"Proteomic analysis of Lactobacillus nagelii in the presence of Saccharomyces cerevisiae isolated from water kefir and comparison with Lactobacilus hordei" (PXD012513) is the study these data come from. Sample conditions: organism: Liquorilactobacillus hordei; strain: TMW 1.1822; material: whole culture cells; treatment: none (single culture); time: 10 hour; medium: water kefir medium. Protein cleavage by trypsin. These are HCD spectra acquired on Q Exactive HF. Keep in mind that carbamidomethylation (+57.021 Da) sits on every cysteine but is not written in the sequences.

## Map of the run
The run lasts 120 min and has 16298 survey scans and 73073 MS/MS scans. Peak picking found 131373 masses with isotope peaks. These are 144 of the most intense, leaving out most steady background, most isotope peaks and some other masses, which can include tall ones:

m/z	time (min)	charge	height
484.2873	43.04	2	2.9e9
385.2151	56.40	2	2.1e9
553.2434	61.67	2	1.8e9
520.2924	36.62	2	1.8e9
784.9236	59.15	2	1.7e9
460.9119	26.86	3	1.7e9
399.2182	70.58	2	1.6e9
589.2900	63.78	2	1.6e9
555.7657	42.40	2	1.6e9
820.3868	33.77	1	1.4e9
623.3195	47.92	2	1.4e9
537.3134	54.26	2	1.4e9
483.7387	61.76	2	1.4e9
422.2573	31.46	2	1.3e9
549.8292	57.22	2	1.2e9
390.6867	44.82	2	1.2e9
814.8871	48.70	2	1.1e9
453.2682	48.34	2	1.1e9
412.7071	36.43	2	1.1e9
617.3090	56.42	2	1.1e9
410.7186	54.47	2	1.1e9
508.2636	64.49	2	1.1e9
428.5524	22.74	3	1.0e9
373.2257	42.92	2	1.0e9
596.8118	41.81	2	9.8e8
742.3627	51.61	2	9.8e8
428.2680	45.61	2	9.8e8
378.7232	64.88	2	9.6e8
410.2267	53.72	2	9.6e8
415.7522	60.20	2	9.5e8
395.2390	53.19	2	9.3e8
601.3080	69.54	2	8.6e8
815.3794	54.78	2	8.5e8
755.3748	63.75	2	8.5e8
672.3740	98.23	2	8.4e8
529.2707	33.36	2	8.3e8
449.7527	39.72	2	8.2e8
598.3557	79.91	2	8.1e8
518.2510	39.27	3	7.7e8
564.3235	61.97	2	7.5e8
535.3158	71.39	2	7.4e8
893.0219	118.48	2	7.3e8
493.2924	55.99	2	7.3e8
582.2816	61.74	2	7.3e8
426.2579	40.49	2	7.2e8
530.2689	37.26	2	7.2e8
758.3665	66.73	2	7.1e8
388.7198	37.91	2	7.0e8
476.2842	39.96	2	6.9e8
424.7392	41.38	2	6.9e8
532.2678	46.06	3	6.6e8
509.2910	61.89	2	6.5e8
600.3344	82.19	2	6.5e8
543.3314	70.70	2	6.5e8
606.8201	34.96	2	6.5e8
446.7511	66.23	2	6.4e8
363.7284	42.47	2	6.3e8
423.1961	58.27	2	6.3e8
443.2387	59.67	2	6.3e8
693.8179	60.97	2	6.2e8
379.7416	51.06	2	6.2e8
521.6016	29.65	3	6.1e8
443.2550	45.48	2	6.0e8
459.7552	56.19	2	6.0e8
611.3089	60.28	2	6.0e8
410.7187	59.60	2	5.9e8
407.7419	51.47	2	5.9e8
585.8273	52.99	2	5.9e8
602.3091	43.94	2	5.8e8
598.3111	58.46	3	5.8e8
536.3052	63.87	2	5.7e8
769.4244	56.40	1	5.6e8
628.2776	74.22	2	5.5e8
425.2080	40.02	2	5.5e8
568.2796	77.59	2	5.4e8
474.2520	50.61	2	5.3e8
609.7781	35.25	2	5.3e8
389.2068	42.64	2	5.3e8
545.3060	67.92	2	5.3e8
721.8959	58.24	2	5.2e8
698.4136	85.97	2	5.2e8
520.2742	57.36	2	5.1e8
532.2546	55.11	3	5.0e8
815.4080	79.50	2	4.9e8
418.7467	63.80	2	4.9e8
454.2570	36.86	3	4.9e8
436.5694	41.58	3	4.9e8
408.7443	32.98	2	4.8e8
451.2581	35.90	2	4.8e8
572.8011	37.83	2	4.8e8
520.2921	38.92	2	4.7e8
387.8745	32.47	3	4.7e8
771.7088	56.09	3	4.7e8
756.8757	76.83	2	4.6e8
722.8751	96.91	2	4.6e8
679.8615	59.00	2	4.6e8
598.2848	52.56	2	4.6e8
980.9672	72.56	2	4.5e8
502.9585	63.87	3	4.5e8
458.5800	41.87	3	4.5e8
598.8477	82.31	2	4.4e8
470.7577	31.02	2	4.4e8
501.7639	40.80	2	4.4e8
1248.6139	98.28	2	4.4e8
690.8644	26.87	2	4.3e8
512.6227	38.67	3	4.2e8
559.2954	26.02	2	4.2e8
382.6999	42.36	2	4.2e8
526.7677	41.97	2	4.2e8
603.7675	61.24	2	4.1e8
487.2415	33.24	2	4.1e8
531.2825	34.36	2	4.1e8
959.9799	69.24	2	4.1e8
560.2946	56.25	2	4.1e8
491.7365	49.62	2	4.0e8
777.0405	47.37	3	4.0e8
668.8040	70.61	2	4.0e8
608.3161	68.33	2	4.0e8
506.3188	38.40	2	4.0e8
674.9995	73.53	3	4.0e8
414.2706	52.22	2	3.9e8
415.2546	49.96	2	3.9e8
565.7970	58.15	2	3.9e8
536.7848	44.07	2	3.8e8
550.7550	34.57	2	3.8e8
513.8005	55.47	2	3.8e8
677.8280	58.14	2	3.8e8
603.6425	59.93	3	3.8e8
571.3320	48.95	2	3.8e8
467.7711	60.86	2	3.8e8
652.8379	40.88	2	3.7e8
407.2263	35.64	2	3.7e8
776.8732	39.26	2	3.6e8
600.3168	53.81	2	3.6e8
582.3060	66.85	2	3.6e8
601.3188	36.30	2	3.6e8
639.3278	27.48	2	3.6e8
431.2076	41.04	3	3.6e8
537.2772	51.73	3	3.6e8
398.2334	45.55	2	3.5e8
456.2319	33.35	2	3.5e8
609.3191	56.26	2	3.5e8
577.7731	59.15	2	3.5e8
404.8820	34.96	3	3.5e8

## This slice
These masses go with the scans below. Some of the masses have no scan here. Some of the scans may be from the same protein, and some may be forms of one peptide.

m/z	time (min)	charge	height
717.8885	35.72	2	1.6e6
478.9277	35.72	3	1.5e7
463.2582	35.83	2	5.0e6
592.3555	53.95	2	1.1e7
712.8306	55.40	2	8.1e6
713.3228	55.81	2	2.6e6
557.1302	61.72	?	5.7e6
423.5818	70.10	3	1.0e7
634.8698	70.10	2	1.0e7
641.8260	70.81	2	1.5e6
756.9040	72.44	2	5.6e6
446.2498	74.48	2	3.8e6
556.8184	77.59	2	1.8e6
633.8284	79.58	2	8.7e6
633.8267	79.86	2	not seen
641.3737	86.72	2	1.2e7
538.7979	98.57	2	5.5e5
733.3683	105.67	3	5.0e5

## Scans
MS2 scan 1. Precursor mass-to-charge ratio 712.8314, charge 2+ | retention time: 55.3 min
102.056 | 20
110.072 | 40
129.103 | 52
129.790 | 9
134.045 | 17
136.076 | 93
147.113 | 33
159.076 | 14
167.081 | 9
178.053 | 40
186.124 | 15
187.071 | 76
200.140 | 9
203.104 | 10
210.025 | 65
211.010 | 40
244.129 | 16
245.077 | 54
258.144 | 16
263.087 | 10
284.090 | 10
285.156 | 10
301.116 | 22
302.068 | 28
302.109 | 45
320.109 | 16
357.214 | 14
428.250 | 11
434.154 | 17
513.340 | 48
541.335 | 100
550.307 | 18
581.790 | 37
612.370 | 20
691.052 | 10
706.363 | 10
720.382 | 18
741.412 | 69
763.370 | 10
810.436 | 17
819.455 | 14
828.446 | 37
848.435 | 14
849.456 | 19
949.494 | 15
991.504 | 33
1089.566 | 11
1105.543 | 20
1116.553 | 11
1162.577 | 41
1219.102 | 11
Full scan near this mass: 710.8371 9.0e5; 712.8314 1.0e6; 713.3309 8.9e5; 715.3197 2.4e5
Proposed sequence: KLDAIAESYNGED
Chance of being right: 0.99
Protein: DHH family phosphoesterase (BSQ49_03665, A0A3Q8C922, Liquorilactobacillus hordei)
What each peak is: 102.056: E immonium | 134.045: y1 | 136.076: Y immonium | 159.076: internal DA-28 | 187.071: internal DA | 245.077: y2-18 | 263.087: y2 | 301.116: internal NGE | 320.109: y3 | 357.214: b3 | 428.250: b4 | 434.154: y4 | 513.340: a5 | 541.335: b5 | 581.790: b11^2+ | 612.370: b6 | 741.412: b7 | 810.436: b8-18 | 828.446: b8 | 991.504: b9 | 1105.543: b10 | 1162.577: b11

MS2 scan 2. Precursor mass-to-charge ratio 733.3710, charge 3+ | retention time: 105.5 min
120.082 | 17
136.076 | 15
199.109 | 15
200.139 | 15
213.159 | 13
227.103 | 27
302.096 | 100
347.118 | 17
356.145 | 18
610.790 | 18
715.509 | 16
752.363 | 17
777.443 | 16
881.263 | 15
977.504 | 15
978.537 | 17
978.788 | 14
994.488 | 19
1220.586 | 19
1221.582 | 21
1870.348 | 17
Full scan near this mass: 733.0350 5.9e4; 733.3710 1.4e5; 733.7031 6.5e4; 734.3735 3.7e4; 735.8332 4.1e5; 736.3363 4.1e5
Proposed sequence: VHGLAWIAEPEEIADEVYR as its M+1 isotope
Chance of being right: 0.60
Protein: DHH family phosphoesterase (BSQ49_03665, A0A3Q8C922, Liquorilactobacillus hordei), if the peptide is right
What each peak is: 136.076: Y immonium | 356.145: internal EPE | 610.790: y10^2+ | 752.363: y6 | 777.443: b7 | 977.504: b9 | 994.488: y8 | 1220.586: y10 | 1221.582: y10 M+1

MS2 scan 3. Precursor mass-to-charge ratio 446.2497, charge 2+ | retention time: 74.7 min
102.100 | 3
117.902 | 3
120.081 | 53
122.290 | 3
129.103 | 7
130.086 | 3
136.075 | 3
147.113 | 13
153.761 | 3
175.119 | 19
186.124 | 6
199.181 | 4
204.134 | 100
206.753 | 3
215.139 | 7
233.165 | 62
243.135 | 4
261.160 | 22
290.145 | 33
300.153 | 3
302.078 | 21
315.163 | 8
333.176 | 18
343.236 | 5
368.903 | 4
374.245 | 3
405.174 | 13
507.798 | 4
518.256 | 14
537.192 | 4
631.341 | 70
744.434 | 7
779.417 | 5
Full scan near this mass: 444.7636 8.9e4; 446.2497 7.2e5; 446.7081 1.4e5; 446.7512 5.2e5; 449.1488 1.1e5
Proposed sequence: FIILDDR
Chance of being right: 0.99
Protein: LysR family transcriptional regulator (BSQ49_01860, A0A3S6QMD8, Liquorilactobacillus hordei)
What each peak is: 120.081: F immonium | 175.119: y1 | 233.165: a2 | 261.160: b2 | 290.145: y2 | 374.245: b3 | 405.174: y3 | 518.256: y4 | 631.341: y5

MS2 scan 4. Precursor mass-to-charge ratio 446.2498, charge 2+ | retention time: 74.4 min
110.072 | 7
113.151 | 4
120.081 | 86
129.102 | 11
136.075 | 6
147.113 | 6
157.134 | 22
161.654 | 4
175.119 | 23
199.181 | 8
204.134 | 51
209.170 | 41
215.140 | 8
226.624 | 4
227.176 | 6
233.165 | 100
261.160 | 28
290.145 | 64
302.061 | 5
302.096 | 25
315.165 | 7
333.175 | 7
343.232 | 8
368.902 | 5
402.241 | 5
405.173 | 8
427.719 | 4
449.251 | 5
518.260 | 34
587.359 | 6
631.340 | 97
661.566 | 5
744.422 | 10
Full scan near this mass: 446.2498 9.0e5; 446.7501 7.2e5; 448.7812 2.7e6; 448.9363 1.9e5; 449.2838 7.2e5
Same precursor as scan 3 and at about the same time. Shared peaks include that scan's b2, y1, y2, y3, y4 and y5.
Proposed sequence: FIILDDR
Chance of being right: 0.99
Protein: LysR family transcriptional regulator (BSQ49_01860, A0A3S6QMD8, Liquorilactobacillus hordei)
What each peak is: 120.081: F immonium | 175.119: y1 | 199.181: internal II-28 | 227.176: internal II | 233.165: a2 | 261.160: b2 | 290.145: y2 | 405.173: y3 | 518.260: y4 | 631.340: y5 | 744.422: y6

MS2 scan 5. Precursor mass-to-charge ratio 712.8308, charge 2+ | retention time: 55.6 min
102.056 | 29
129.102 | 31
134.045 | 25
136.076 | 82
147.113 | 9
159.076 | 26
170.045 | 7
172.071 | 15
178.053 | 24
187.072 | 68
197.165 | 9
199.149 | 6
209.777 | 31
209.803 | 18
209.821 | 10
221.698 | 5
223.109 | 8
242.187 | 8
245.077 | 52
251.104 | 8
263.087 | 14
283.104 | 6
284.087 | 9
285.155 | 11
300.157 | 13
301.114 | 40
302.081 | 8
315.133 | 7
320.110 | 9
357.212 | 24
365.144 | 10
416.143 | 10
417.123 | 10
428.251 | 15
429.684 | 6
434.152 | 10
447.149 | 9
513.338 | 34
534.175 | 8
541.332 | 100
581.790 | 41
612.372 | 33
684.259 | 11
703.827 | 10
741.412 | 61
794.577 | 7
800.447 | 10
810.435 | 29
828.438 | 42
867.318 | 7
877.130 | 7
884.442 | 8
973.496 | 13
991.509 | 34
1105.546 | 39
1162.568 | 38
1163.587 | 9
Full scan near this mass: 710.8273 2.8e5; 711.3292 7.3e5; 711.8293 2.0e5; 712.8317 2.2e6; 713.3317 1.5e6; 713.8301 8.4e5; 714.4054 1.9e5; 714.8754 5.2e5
Same precursor as scan 1 and at about the same time. Shared peaks include that scan's b9, b10, b11, b11^2+, y1, y2, y3 and y4.
Proposed sequence: KLDAIAESYNGED
Chance of being right: 0.99
Protein: DHH family phosphoesterase (BSQ49_03665, A0A3Q8C922, Liquorilactobacillus hordei)
What each peak is: 102.056: E immonium | 134.045: y1 | 136.076: Y immonium | 159.076: internal DA-28 | 172.071: internal NG | 187.072: internal DA | 223.109: internal SY-28 | 242.187: b2 | 245.077: y2-18 | 251.104: internal SY | 263.087: y2 | 283.104: internal NGE-18 | 300.157: internal LDA | 301.114: internal NGE | 320.110: y3 | 357.212: b3 | 365.144: internal SYN | 416.143: y4-18 | 417.123: y4-17 | 428.251: b4 | 434.152: y4 | 513.338: a5 | 541.332: b5 | 581.790: b11^2+ | 612.372: b6 | 703.827: prec-18^2+ | 741.412: b7 | 800.447: a8 | 810.435: b8-18 | 828.438: b8 | 973.496: b9-18 | 991.509: b9 | 1105.546: b10 | 1162.568: b11

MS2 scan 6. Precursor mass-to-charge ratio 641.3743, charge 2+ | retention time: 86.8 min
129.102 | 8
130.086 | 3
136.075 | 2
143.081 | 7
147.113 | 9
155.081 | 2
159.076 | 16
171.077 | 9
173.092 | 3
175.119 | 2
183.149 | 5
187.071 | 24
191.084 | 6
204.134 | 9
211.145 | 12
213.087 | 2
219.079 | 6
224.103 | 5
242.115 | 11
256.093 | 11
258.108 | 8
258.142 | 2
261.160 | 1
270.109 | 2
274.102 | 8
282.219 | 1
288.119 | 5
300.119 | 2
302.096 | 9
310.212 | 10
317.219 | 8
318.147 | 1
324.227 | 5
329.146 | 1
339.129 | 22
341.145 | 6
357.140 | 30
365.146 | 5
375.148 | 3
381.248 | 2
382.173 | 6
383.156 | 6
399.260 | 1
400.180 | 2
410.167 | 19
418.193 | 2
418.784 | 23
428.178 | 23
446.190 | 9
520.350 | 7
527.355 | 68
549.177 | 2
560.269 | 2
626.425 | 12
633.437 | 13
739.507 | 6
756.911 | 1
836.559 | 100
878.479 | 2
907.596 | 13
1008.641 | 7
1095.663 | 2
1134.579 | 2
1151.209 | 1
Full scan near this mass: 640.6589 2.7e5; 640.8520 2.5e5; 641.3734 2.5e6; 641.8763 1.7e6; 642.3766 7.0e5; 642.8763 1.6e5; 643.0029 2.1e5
Proposed sequence: DASTAPIVPLIGK
Chance of being right: 0.99
Protein: DHH family phosphoesterase (BSQ49_03665, A0A3Q8C922, Liquorilactobacillus hordei)
What each peak is: 129.102: y1-18 | 130.086: y1-17 | 147.113: y1 | 155.081: internal TA-18 | 159.076: a2 | 173.092: internal TA | 183.149: internal PI-28 | 187.071: b2 | 204.134: y2 | 211.145: internal PI | 256.093: b3-18 | 274.102: b3 | 310.212: internal PIV | 317.219: y3 | 324.227: internal PLI | 357.140: b4-18 | 375.148: b4 | 381.248: internal APIV | 418.193: a5 | 418.784: y8^2+ | 428.178: b5-18 | 446.190: b5 | 520.350: internal PIVPL | 527.355: y5 | 626.425: y6 | 633.437: internal PIVPLI | 739.507: y7 | 836.559: y8 | 907.596: y9 | 1008.641: y10

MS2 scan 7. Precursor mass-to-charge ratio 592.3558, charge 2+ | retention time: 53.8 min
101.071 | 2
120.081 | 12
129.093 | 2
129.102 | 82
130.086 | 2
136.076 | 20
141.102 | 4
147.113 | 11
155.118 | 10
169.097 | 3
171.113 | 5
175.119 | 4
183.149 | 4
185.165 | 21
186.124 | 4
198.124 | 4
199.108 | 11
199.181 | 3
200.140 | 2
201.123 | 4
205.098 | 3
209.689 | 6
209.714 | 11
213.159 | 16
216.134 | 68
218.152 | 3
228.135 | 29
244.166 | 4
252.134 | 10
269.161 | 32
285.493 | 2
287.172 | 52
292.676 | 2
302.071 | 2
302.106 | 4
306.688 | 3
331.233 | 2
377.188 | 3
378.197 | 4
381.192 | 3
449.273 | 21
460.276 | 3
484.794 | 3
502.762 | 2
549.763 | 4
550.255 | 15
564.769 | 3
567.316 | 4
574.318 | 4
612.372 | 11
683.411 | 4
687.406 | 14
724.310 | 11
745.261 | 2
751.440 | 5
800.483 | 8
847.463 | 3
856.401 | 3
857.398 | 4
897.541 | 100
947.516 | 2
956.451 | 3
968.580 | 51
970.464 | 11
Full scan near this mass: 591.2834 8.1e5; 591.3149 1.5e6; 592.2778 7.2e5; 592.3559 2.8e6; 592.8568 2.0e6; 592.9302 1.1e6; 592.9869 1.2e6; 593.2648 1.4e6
Proposed sequence: SKAPIINELAK
Chance of being right: 0.99
Protein: DHH family phosphoesterase (BSQ49_03665, A0A3Q8C922, Liquorilactobacillus hordei)
What each peak is: 129.102: y1-18 | 130.086: y1-17 | 141.102: internal AP-28 | 147.113: y1 | 169.097: internal AP | 198.124: b2-18 | 199.108: b2-17 | 200.140: y2-18 | 201.123: y2-17 | 216.134: b2 | 218.152: y2 | 228.135: internal IN | 269.161: b3-18 | 287.172: b3 | 331.233: y3 | 449.273: y8^2+ | 460.276: y4 | 484.794: y9^2+ | 567.316: internal PIINE | 574.318: y5 | 687.406: y6 | 800.483: y7 | 897.541: y8 | 968.580: y9

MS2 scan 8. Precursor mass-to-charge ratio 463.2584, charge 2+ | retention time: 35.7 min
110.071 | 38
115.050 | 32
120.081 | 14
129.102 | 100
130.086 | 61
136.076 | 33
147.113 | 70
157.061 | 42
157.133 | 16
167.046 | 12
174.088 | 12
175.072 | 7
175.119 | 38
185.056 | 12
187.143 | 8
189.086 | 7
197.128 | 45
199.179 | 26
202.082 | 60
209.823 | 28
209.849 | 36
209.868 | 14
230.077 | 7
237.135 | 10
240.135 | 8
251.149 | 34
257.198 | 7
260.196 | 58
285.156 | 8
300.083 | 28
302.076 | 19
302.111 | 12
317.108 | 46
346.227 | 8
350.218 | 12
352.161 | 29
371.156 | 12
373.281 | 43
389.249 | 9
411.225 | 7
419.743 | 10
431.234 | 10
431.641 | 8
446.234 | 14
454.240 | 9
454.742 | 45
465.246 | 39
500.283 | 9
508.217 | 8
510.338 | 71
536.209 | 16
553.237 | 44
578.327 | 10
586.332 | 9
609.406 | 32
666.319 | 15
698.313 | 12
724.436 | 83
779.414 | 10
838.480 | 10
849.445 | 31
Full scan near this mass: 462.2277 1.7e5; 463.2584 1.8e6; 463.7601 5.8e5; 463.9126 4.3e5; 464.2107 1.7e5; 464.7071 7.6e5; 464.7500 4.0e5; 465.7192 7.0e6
Proposed sequence: SNDVHILK
Chance of being right: 0.99
Protein: LysR family transcriptional regulator (BSQ49_01860, A0A3S6QMD8, Liquorilactobacillus hordei)
What each peak is: 110.071: H immonium | 129.102: y1-18 | 130.086: y1-17 | 147.113: y1 | 174.088: a2 | 185.056: b2-17 | 202.082: b2 | 230.077: internal ND | 237.135: internal VH | 251.149: internal HI | 260.196: y2 | 300.083: b3-17 | 317.108: b3 | 350.218: internal VHI | 352.161: internal DVH | 373.281: y3 | 411.225: y7-17^2+ | 419.743: y7^2+ | 454.742: prec-17^2+ | 465.246: internal DVHI | 510.338: y4 | 536.209: b5-17 | 553.237: b5 | 609.406: y5 | 666.319: b6 | 724.436: y6 | 779.414: b7 | 838.480: y7

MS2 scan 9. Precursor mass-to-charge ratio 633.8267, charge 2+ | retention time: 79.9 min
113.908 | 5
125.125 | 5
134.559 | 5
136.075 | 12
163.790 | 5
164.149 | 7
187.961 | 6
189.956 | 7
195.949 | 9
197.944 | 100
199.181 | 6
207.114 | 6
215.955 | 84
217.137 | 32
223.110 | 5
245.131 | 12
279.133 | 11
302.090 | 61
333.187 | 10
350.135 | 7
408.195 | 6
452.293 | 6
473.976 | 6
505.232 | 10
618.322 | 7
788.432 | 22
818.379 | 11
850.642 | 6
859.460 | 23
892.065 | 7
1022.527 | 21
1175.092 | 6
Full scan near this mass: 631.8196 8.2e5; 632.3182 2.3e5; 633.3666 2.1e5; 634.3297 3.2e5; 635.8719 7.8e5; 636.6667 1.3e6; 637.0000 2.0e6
Proposed sequence: MLYAGIIGDTGR
Chance of being right: 0.99
Protein: DHH family phosphoesterase (BSQ49_03665, A0A3Q8C922, Liquorilactobacillus hordei)
What each peak is: 136.075: Y immonium | 217.137: a2 | 245.131: b2 | 333.187: y3 | 408.195: b3 | 505.232: y5 | 618.322: y6 | 788.432: y8 | 859.460: y9 | 1022.527: y10

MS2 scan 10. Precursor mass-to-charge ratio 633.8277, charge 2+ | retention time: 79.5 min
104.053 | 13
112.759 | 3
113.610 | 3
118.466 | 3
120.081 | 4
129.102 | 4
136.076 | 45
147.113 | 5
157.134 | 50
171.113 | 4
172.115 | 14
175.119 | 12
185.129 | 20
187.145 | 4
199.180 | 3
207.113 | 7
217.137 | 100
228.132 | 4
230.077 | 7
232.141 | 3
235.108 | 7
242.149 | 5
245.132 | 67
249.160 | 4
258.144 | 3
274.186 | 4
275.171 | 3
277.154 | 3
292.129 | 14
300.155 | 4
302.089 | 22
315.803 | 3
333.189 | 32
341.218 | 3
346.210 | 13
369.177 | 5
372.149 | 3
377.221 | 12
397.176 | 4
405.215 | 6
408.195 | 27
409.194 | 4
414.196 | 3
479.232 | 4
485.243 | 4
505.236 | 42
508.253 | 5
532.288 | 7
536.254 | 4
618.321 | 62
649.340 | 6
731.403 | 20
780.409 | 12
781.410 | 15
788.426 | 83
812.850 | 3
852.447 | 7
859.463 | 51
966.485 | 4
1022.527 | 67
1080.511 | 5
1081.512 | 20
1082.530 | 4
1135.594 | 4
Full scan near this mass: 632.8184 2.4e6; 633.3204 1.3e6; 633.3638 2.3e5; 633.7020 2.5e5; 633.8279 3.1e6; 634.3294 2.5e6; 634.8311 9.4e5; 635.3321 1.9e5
Same precursor as scan 9 and at about the same time. Recurring here: that scan's b2, b3, y3, y5, y6, y8, y9 and y10.
Proposed sequence: MLYAGIIGDTGR
Chance of being right: 0.99
Protein: DHH family phosphoesterase (BSQ49_03665, A0A3Q8C922, Liquorilactobacillus hordei)
What each peak is: 104.053: M immonium | 136.076: Y immonium | 171.113: internal GI | 175.119: y1 | 207.113: internal YA-28 | 217.137: a2 | 232.141: y2 | 235.108: internal YA | 242.149: internal AGI | 245.132: b2 | 249.160: internal LY-28 | 277.154: internal LY | 292.129: internal YAG | 333.189: y3 | 341.218: internal GIIG | 405.215: internal LYAG | 408.195: b3 | 479.232: b4 | 505.236: y5 | 536.254: b5 | 618.321: y6 | 649.340: b6 | 731.403: y7 | 788.426: y8 | 859.463: y9 | 1022.527: y10

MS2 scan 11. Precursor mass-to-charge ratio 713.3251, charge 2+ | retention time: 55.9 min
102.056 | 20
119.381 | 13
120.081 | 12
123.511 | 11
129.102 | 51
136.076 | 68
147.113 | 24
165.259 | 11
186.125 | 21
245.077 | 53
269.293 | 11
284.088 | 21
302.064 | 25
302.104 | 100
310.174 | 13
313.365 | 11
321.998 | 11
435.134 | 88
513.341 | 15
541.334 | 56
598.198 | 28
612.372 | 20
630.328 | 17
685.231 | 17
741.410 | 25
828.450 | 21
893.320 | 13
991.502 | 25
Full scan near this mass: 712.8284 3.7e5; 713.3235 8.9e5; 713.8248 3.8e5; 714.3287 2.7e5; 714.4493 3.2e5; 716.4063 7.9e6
Compared with scan 1, the neutral mass is about 0.99 Da heavier. Shared peaks include that scan's b5, b6, b7, b8 and b9. Shifted by that mass: that scan's y4 to 435.134.
Proposed sequence: KLDAIAESYN(deam)GED
Chance of being right: 0.85
Protein: DHH family phosphoesterase (BSQ49_03665, A0A3Q8C922, Liquorilactobacillus hordei)
What each peak is: 102.056: E immonium | 136.076: Y immonium | 245.077: y2-18 | 302.104: y3-18 | 435.134: y4 | 513.341: a5 | 541.334: b5 | 598.198: y5 | 612.372: b6 | 685.231: y6 | 741.410: b7 | 828.450: b8 | 991.502: b9

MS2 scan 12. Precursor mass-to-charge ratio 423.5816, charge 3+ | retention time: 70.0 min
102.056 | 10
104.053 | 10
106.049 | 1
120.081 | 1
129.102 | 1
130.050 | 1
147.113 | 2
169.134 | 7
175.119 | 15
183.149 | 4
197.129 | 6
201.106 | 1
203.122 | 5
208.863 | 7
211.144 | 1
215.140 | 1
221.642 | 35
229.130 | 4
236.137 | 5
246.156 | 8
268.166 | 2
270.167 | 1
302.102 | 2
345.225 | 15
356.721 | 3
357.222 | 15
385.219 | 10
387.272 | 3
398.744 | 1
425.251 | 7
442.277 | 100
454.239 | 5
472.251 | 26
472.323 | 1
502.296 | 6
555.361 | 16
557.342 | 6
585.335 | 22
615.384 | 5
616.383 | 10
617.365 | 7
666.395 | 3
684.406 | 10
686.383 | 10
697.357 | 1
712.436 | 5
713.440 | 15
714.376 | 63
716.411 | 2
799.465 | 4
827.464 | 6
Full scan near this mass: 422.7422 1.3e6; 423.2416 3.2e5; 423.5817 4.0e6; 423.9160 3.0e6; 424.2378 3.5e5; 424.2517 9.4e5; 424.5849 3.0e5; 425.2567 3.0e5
Proposed sequence: RLDSIELPVAR
Chance of being right: 0.99
Protein: DHH family phosphoesterase (BSQ49_03665, A0A3Q8C922, Liquorilactobacillus hordei)
What each peak is: 102.056: E immonium | 169.134: internal PV-28 | 175.119: y1 | 183.149: internal LP-28 | 197.129: internal PV | 211.144: internal LP | 221.642: y4^2+ | 229.130: y2-17 | 246.156: y2 | 268.166: internal PVA | 345.225: y3 | 357.222: a3 | 385.219: b3 | 425.251: y4-17 | 442.277: y4 | 454.239: b4-18 | 472.251: b4 | 555.361: y5 | 557.342: a5 | 585.335: b5 | 666.395: y6-18 | 684.406: y6 | 686.383: a6 | 697.357: b6-17 | 714.376: b6 | 799.465: a7 | 827.464: b7
Probable co-eluting peptide: MPLDVIR, 2+, precursor 422.24. Ions: 387.272: y3 | 502.296: y4 | 615.384: y5 | 712.436: y6

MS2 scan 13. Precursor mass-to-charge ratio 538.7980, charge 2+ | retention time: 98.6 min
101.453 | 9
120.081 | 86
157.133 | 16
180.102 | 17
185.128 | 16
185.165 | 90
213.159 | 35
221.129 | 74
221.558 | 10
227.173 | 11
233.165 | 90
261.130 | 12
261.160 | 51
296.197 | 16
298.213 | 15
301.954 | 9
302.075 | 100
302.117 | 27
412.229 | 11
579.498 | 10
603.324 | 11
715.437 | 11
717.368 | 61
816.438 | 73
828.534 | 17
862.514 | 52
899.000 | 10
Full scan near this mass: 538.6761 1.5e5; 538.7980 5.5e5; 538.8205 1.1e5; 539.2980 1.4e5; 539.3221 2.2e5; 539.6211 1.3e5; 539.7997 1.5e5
Proposed sequence: unassigned

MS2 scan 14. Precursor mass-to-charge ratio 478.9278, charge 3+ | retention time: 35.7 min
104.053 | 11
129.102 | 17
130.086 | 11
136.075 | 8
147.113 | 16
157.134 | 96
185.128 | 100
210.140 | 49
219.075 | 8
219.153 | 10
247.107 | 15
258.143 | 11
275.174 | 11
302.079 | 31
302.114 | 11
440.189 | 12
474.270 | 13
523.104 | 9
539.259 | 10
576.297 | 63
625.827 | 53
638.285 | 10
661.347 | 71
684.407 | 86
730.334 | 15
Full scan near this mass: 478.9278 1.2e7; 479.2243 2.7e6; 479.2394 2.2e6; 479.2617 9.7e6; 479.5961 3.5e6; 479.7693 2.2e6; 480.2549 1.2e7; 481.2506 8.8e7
Proposed sequence: IAVSENHPLAQQK
Chance of being right: 0.99
Protein: LysR family transcriptional regulator (BSQ49_01860, A0A3S6QMD8, Liquorilactobacillus hordei)
What each peak is: 129.102: y1-18 | 130.086: y1-17 | 147.113: y1 | 157.134: a2 | 185.128: b2 | 258.143: y2-17 | 275.174: y2 | 474.270: y4 | 576.297: y10^2+ | 625.827: y11^2+ | 661.347: y12^2+ | 684.407: y6

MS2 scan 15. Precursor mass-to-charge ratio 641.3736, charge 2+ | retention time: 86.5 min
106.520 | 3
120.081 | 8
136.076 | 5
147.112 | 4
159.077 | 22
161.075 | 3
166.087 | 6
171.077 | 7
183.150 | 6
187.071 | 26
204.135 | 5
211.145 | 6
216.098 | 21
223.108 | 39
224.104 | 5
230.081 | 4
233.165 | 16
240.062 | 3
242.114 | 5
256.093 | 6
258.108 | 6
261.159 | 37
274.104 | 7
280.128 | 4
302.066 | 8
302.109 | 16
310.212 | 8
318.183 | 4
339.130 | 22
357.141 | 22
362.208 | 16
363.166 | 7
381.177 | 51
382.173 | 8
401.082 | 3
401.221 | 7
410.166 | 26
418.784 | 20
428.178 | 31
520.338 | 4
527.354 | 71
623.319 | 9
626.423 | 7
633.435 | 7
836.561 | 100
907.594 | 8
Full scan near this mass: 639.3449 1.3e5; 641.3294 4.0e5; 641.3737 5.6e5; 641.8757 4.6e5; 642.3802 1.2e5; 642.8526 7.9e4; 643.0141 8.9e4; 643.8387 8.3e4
The same precursor as scan 6 and at about the same time. Shared peaks include scan 6's b3, y1, y2, y5, y6, y8, y8^2+ and y9.
Proposed sequence: DASTAPIVPLIGK
Chance of being right: 0.99
Protein: DHH family phosphoesterase (BSQ49_03665, A0A3Q8C922, Liquorilactobacillus hordei)
What each peak is: 147.112: y1 | 159.077: a2 | 183.150: internal PI-28 | 187.071: b2 | 204.135: y2 | 211.145: internal PI | 256.093: b3-18 | 274.104: b3 | 310.212: internal PIV | 357.141: b4-18 | 418.784: y8^2+ | 428.178: b5-18 | 527.354: y5 | 626.423: y6 | 633.435: internal PIVPLI | 836.561: y8 | 907.594: y9

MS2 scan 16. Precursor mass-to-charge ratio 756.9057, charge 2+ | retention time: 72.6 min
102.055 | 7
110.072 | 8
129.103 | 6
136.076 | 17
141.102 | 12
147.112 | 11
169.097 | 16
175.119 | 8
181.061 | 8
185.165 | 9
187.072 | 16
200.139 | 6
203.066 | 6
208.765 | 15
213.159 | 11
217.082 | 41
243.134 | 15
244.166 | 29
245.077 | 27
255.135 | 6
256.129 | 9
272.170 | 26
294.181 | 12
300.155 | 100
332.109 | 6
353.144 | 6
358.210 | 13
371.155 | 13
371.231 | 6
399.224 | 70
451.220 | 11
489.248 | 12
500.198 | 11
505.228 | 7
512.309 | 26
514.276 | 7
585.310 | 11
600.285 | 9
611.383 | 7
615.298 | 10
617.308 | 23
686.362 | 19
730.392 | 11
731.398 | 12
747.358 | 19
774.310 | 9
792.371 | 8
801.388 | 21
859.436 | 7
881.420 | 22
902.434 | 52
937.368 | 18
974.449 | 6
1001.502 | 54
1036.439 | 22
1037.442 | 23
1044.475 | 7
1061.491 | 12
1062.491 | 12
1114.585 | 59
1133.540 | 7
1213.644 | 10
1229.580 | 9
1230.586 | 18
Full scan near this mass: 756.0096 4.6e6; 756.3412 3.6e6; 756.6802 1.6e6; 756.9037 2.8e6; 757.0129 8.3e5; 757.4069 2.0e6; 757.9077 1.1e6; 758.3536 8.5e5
Proposed sequence: DALVIVTDTANQPR
Chance of being right: 0.99
Protein: DHH family phosphoesterase (BSQ49_03665, A0A3Q8C922, Liquorilactobacillus hordei)
What each peak is: 175.119: y1 | 185.165: internal LV-28 | 187.072: b2 | 213.159: internal LV | 217.082: internal TD | 272.170: y2 | 300.155: b3 | 371.231: a4 | 399.224: b4 | 512.309: b5 | 514.276: y4 | 585.310: y5 | 611.383: b6 | 686.362: y6 | 801.388: y7 | 902.434: y8 | 1001.502: y9 | 1114.585: y10 | 1213.644: y11
Probable co-eluting peptide: DEGTSFHYVPASDEIQMNPK, 3+, precursor 755.68. Ions: 147.112: y1 | 244.166: y2 | 245.077: b2 | 358.210: y3 | 489.248: y4 | 617.308: y5 | 730.392: y6 | 774.310: b7 | 859.436: y7 | 937.368: b8 | 1036.439: b9 | 1061.491: y9 | 1229.580: y11

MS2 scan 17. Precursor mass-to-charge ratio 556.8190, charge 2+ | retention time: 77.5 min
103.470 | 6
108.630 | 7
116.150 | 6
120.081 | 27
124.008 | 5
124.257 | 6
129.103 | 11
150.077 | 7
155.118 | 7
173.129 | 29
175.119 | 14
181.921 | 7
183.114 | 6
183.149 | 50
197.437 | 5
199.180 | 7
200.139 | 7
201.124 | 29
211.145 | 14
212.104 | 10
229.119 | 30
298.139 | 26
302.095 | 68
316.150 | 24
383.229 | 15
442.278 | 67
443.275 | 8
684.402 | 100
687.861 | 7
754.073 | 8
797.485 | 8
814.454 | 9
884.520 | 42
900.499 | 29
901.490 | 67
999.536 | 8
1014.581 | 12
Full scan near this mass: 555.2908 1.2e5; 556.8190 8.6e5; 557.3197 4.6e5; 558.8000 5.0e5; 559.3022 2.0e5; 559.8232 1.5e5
Relative to scan 12, the neutral mass is about 156.10 Da lighter. Recurring here: scan 12's y1, y4 and y6. Moved by the same mass: that scan's b3 to 229.119 (b2 here), b4 to 316.150 (b3 here).
Proposed sequence: LDSIELPVAR
Chance of being right: 0.99
Protein: DHH family phosphoesterase (BSQ49_03665, A0A3Q8C922, Liquorilactobacillus hordei)
What each peak is: 175.119: y1 | 183.149: internal LP-28 | 201.124: a2 | 211.145: internal LP | 229.119: b2 | 298.139: b3-18 | 316.150: b3 | 442.278: y4 | 684.402: y6 | 797.485: y7 | 884.520: y8 | 999.536: y9

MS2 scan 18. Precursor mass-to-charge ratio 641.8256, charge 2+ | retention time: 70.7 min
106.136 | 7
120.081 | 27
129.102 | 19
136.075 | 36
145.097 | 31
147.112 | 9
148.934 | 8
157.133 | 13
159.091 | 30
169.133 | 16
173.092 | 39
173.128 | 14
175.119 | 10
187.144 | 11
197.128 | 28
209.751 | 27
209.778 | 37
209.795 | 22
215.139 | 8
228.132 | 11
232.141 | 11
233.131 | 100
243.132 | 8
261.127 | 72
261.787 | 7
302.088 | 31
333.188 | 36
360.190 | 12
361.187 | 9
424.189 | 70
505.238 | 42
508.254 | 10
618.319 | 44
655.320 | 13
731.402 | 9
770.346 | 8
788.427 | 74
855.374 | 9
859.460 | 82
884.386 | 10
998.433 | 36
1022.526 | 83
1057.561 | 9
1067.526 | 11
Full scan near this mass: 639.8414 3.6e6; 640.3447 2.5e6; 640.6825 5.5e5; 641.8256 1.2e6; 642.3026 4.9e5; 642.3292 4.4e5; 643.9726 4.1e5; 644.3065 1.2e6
Relative to scan 10, the neutral mass is about 16.00 Da heavier. The peaks in common include that scan's y2, y3, y5, y6, y7, y8, y9 and y10. Shifted by that mass: scan 10's b2 to 261.127, b3 to 424.189.
Proposed sequence: M(ox)LYAGIIGDTGR
Chance of being right: 0.99
Protein: DHH family phosphoesterase (BSQ49_03665, A0A3Q8C922, Liquorilactobacillus hordei)
What each peak is: 136.075: Y immonium | 175.119: y1 | 197.128: b2-64 | 232.141: y2 | 233.131: a2 | 261.127: b2 | 333.188: y3 | 360.190: b3-64 | 424.189: b3 | 505.238: y5 | 618.319: y6 | 731.402: y7 | 788.427: y8 | 859.460: y9 | 1022.526: y10
Probable co-eluting peptide: TAINNDFFEGR, 2+, precursor 642.30. Ions: 173.092: b2 | 508.254: y4 | 655.320: y5 | 770.346: y6 | 884.386: y7 | 998.433: y8

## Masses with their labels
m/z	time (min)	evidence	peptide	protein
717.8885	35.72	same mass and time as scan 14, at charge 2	IAVSENHPLAQQK	LysR family transcriptional regulator (A0A3S6QMD8)
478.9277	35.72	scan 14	IAVSENHPLAQQK	LysR family transcriptional regulator (A0A3S6QMD8)
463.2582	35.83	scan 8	SNDVHILK	LysR family transcriptional regulator (A0A3S6QMD8)
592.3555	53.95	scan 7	SKAPIINELAK	DHH family phosphoesterase (A0A3Q8C922)
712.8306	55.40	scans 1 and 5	KLDAIAESYNGED	DHH family phosphoesterase (A0A3Q8C922)
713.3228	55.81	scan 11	KLDAIAESYN(deam)GED	DHH family phosphoesterase (A0A3Q8C922)
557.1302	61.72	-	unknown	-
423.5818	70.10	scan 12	RLDSIELPVAR	DHH family phosphoesterase (A0A3Q8C922)
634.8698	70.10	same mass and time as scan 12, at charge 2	RLDSIELPVAR	DHH family phosphoesterase (A0A3Q8C922)
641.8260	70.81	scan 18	M(ox)LYAGIIGDTGR	DHH family phosphoesterase (A0A3Q8C922)
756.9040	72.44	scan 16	DALVIVTDTANQPR	DHH family phosphoesterase (A0A3Q8C922)
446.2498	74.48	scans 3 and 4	FIILDDR	LysR family transcriptional regulator (A0A3S6QMD8)
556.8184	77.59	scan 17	LDSIELPVAR	DHH family phosphoesterase (A0A3Q8C922)
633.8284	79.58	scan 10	MLYAGIIGDTGR	DHH family phosphoesterase (A0A3Q8C922)
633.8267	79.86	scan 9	MLYAGIIGDTGR	DHH family phosphoesterase (A0A3Q8C922)
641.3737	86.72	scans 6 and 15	DASTAPIVPLIGK	DHH family phosphoesterase (A0A3Q8C922)
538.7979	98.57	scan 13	unknown	-
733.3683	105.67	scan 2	VHGLAWIAEPEEIADEVYR as its M+1 isotope (uncertain)	DHH family phosphoesterase (A0A3Q8C922), if the peptide is right

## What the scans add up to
- Scans 1, 5, 6, 7, 9, 10, 11, 12, 15, 16, 17 and 18: 7 peptides of DHH family phosphoesterase (BSQ49_03665, A0A3Q8C922, Liquorilactobacillus hordei). These scans cover residues 75-88, 147-158, 188-198, 231-243, 267-277 and 304-316 of its 316 residues. Scan 2 may belong here too.
- Scans 3, 4, 8 and 14: 3 peptides of LysR family transcriptional regulator (BSQ49_01860, A0A3S6QMD8, Liquorilactobacillus hordei). These scans cover residues 168-180, 192-198 and 222-229 of its 294 residues.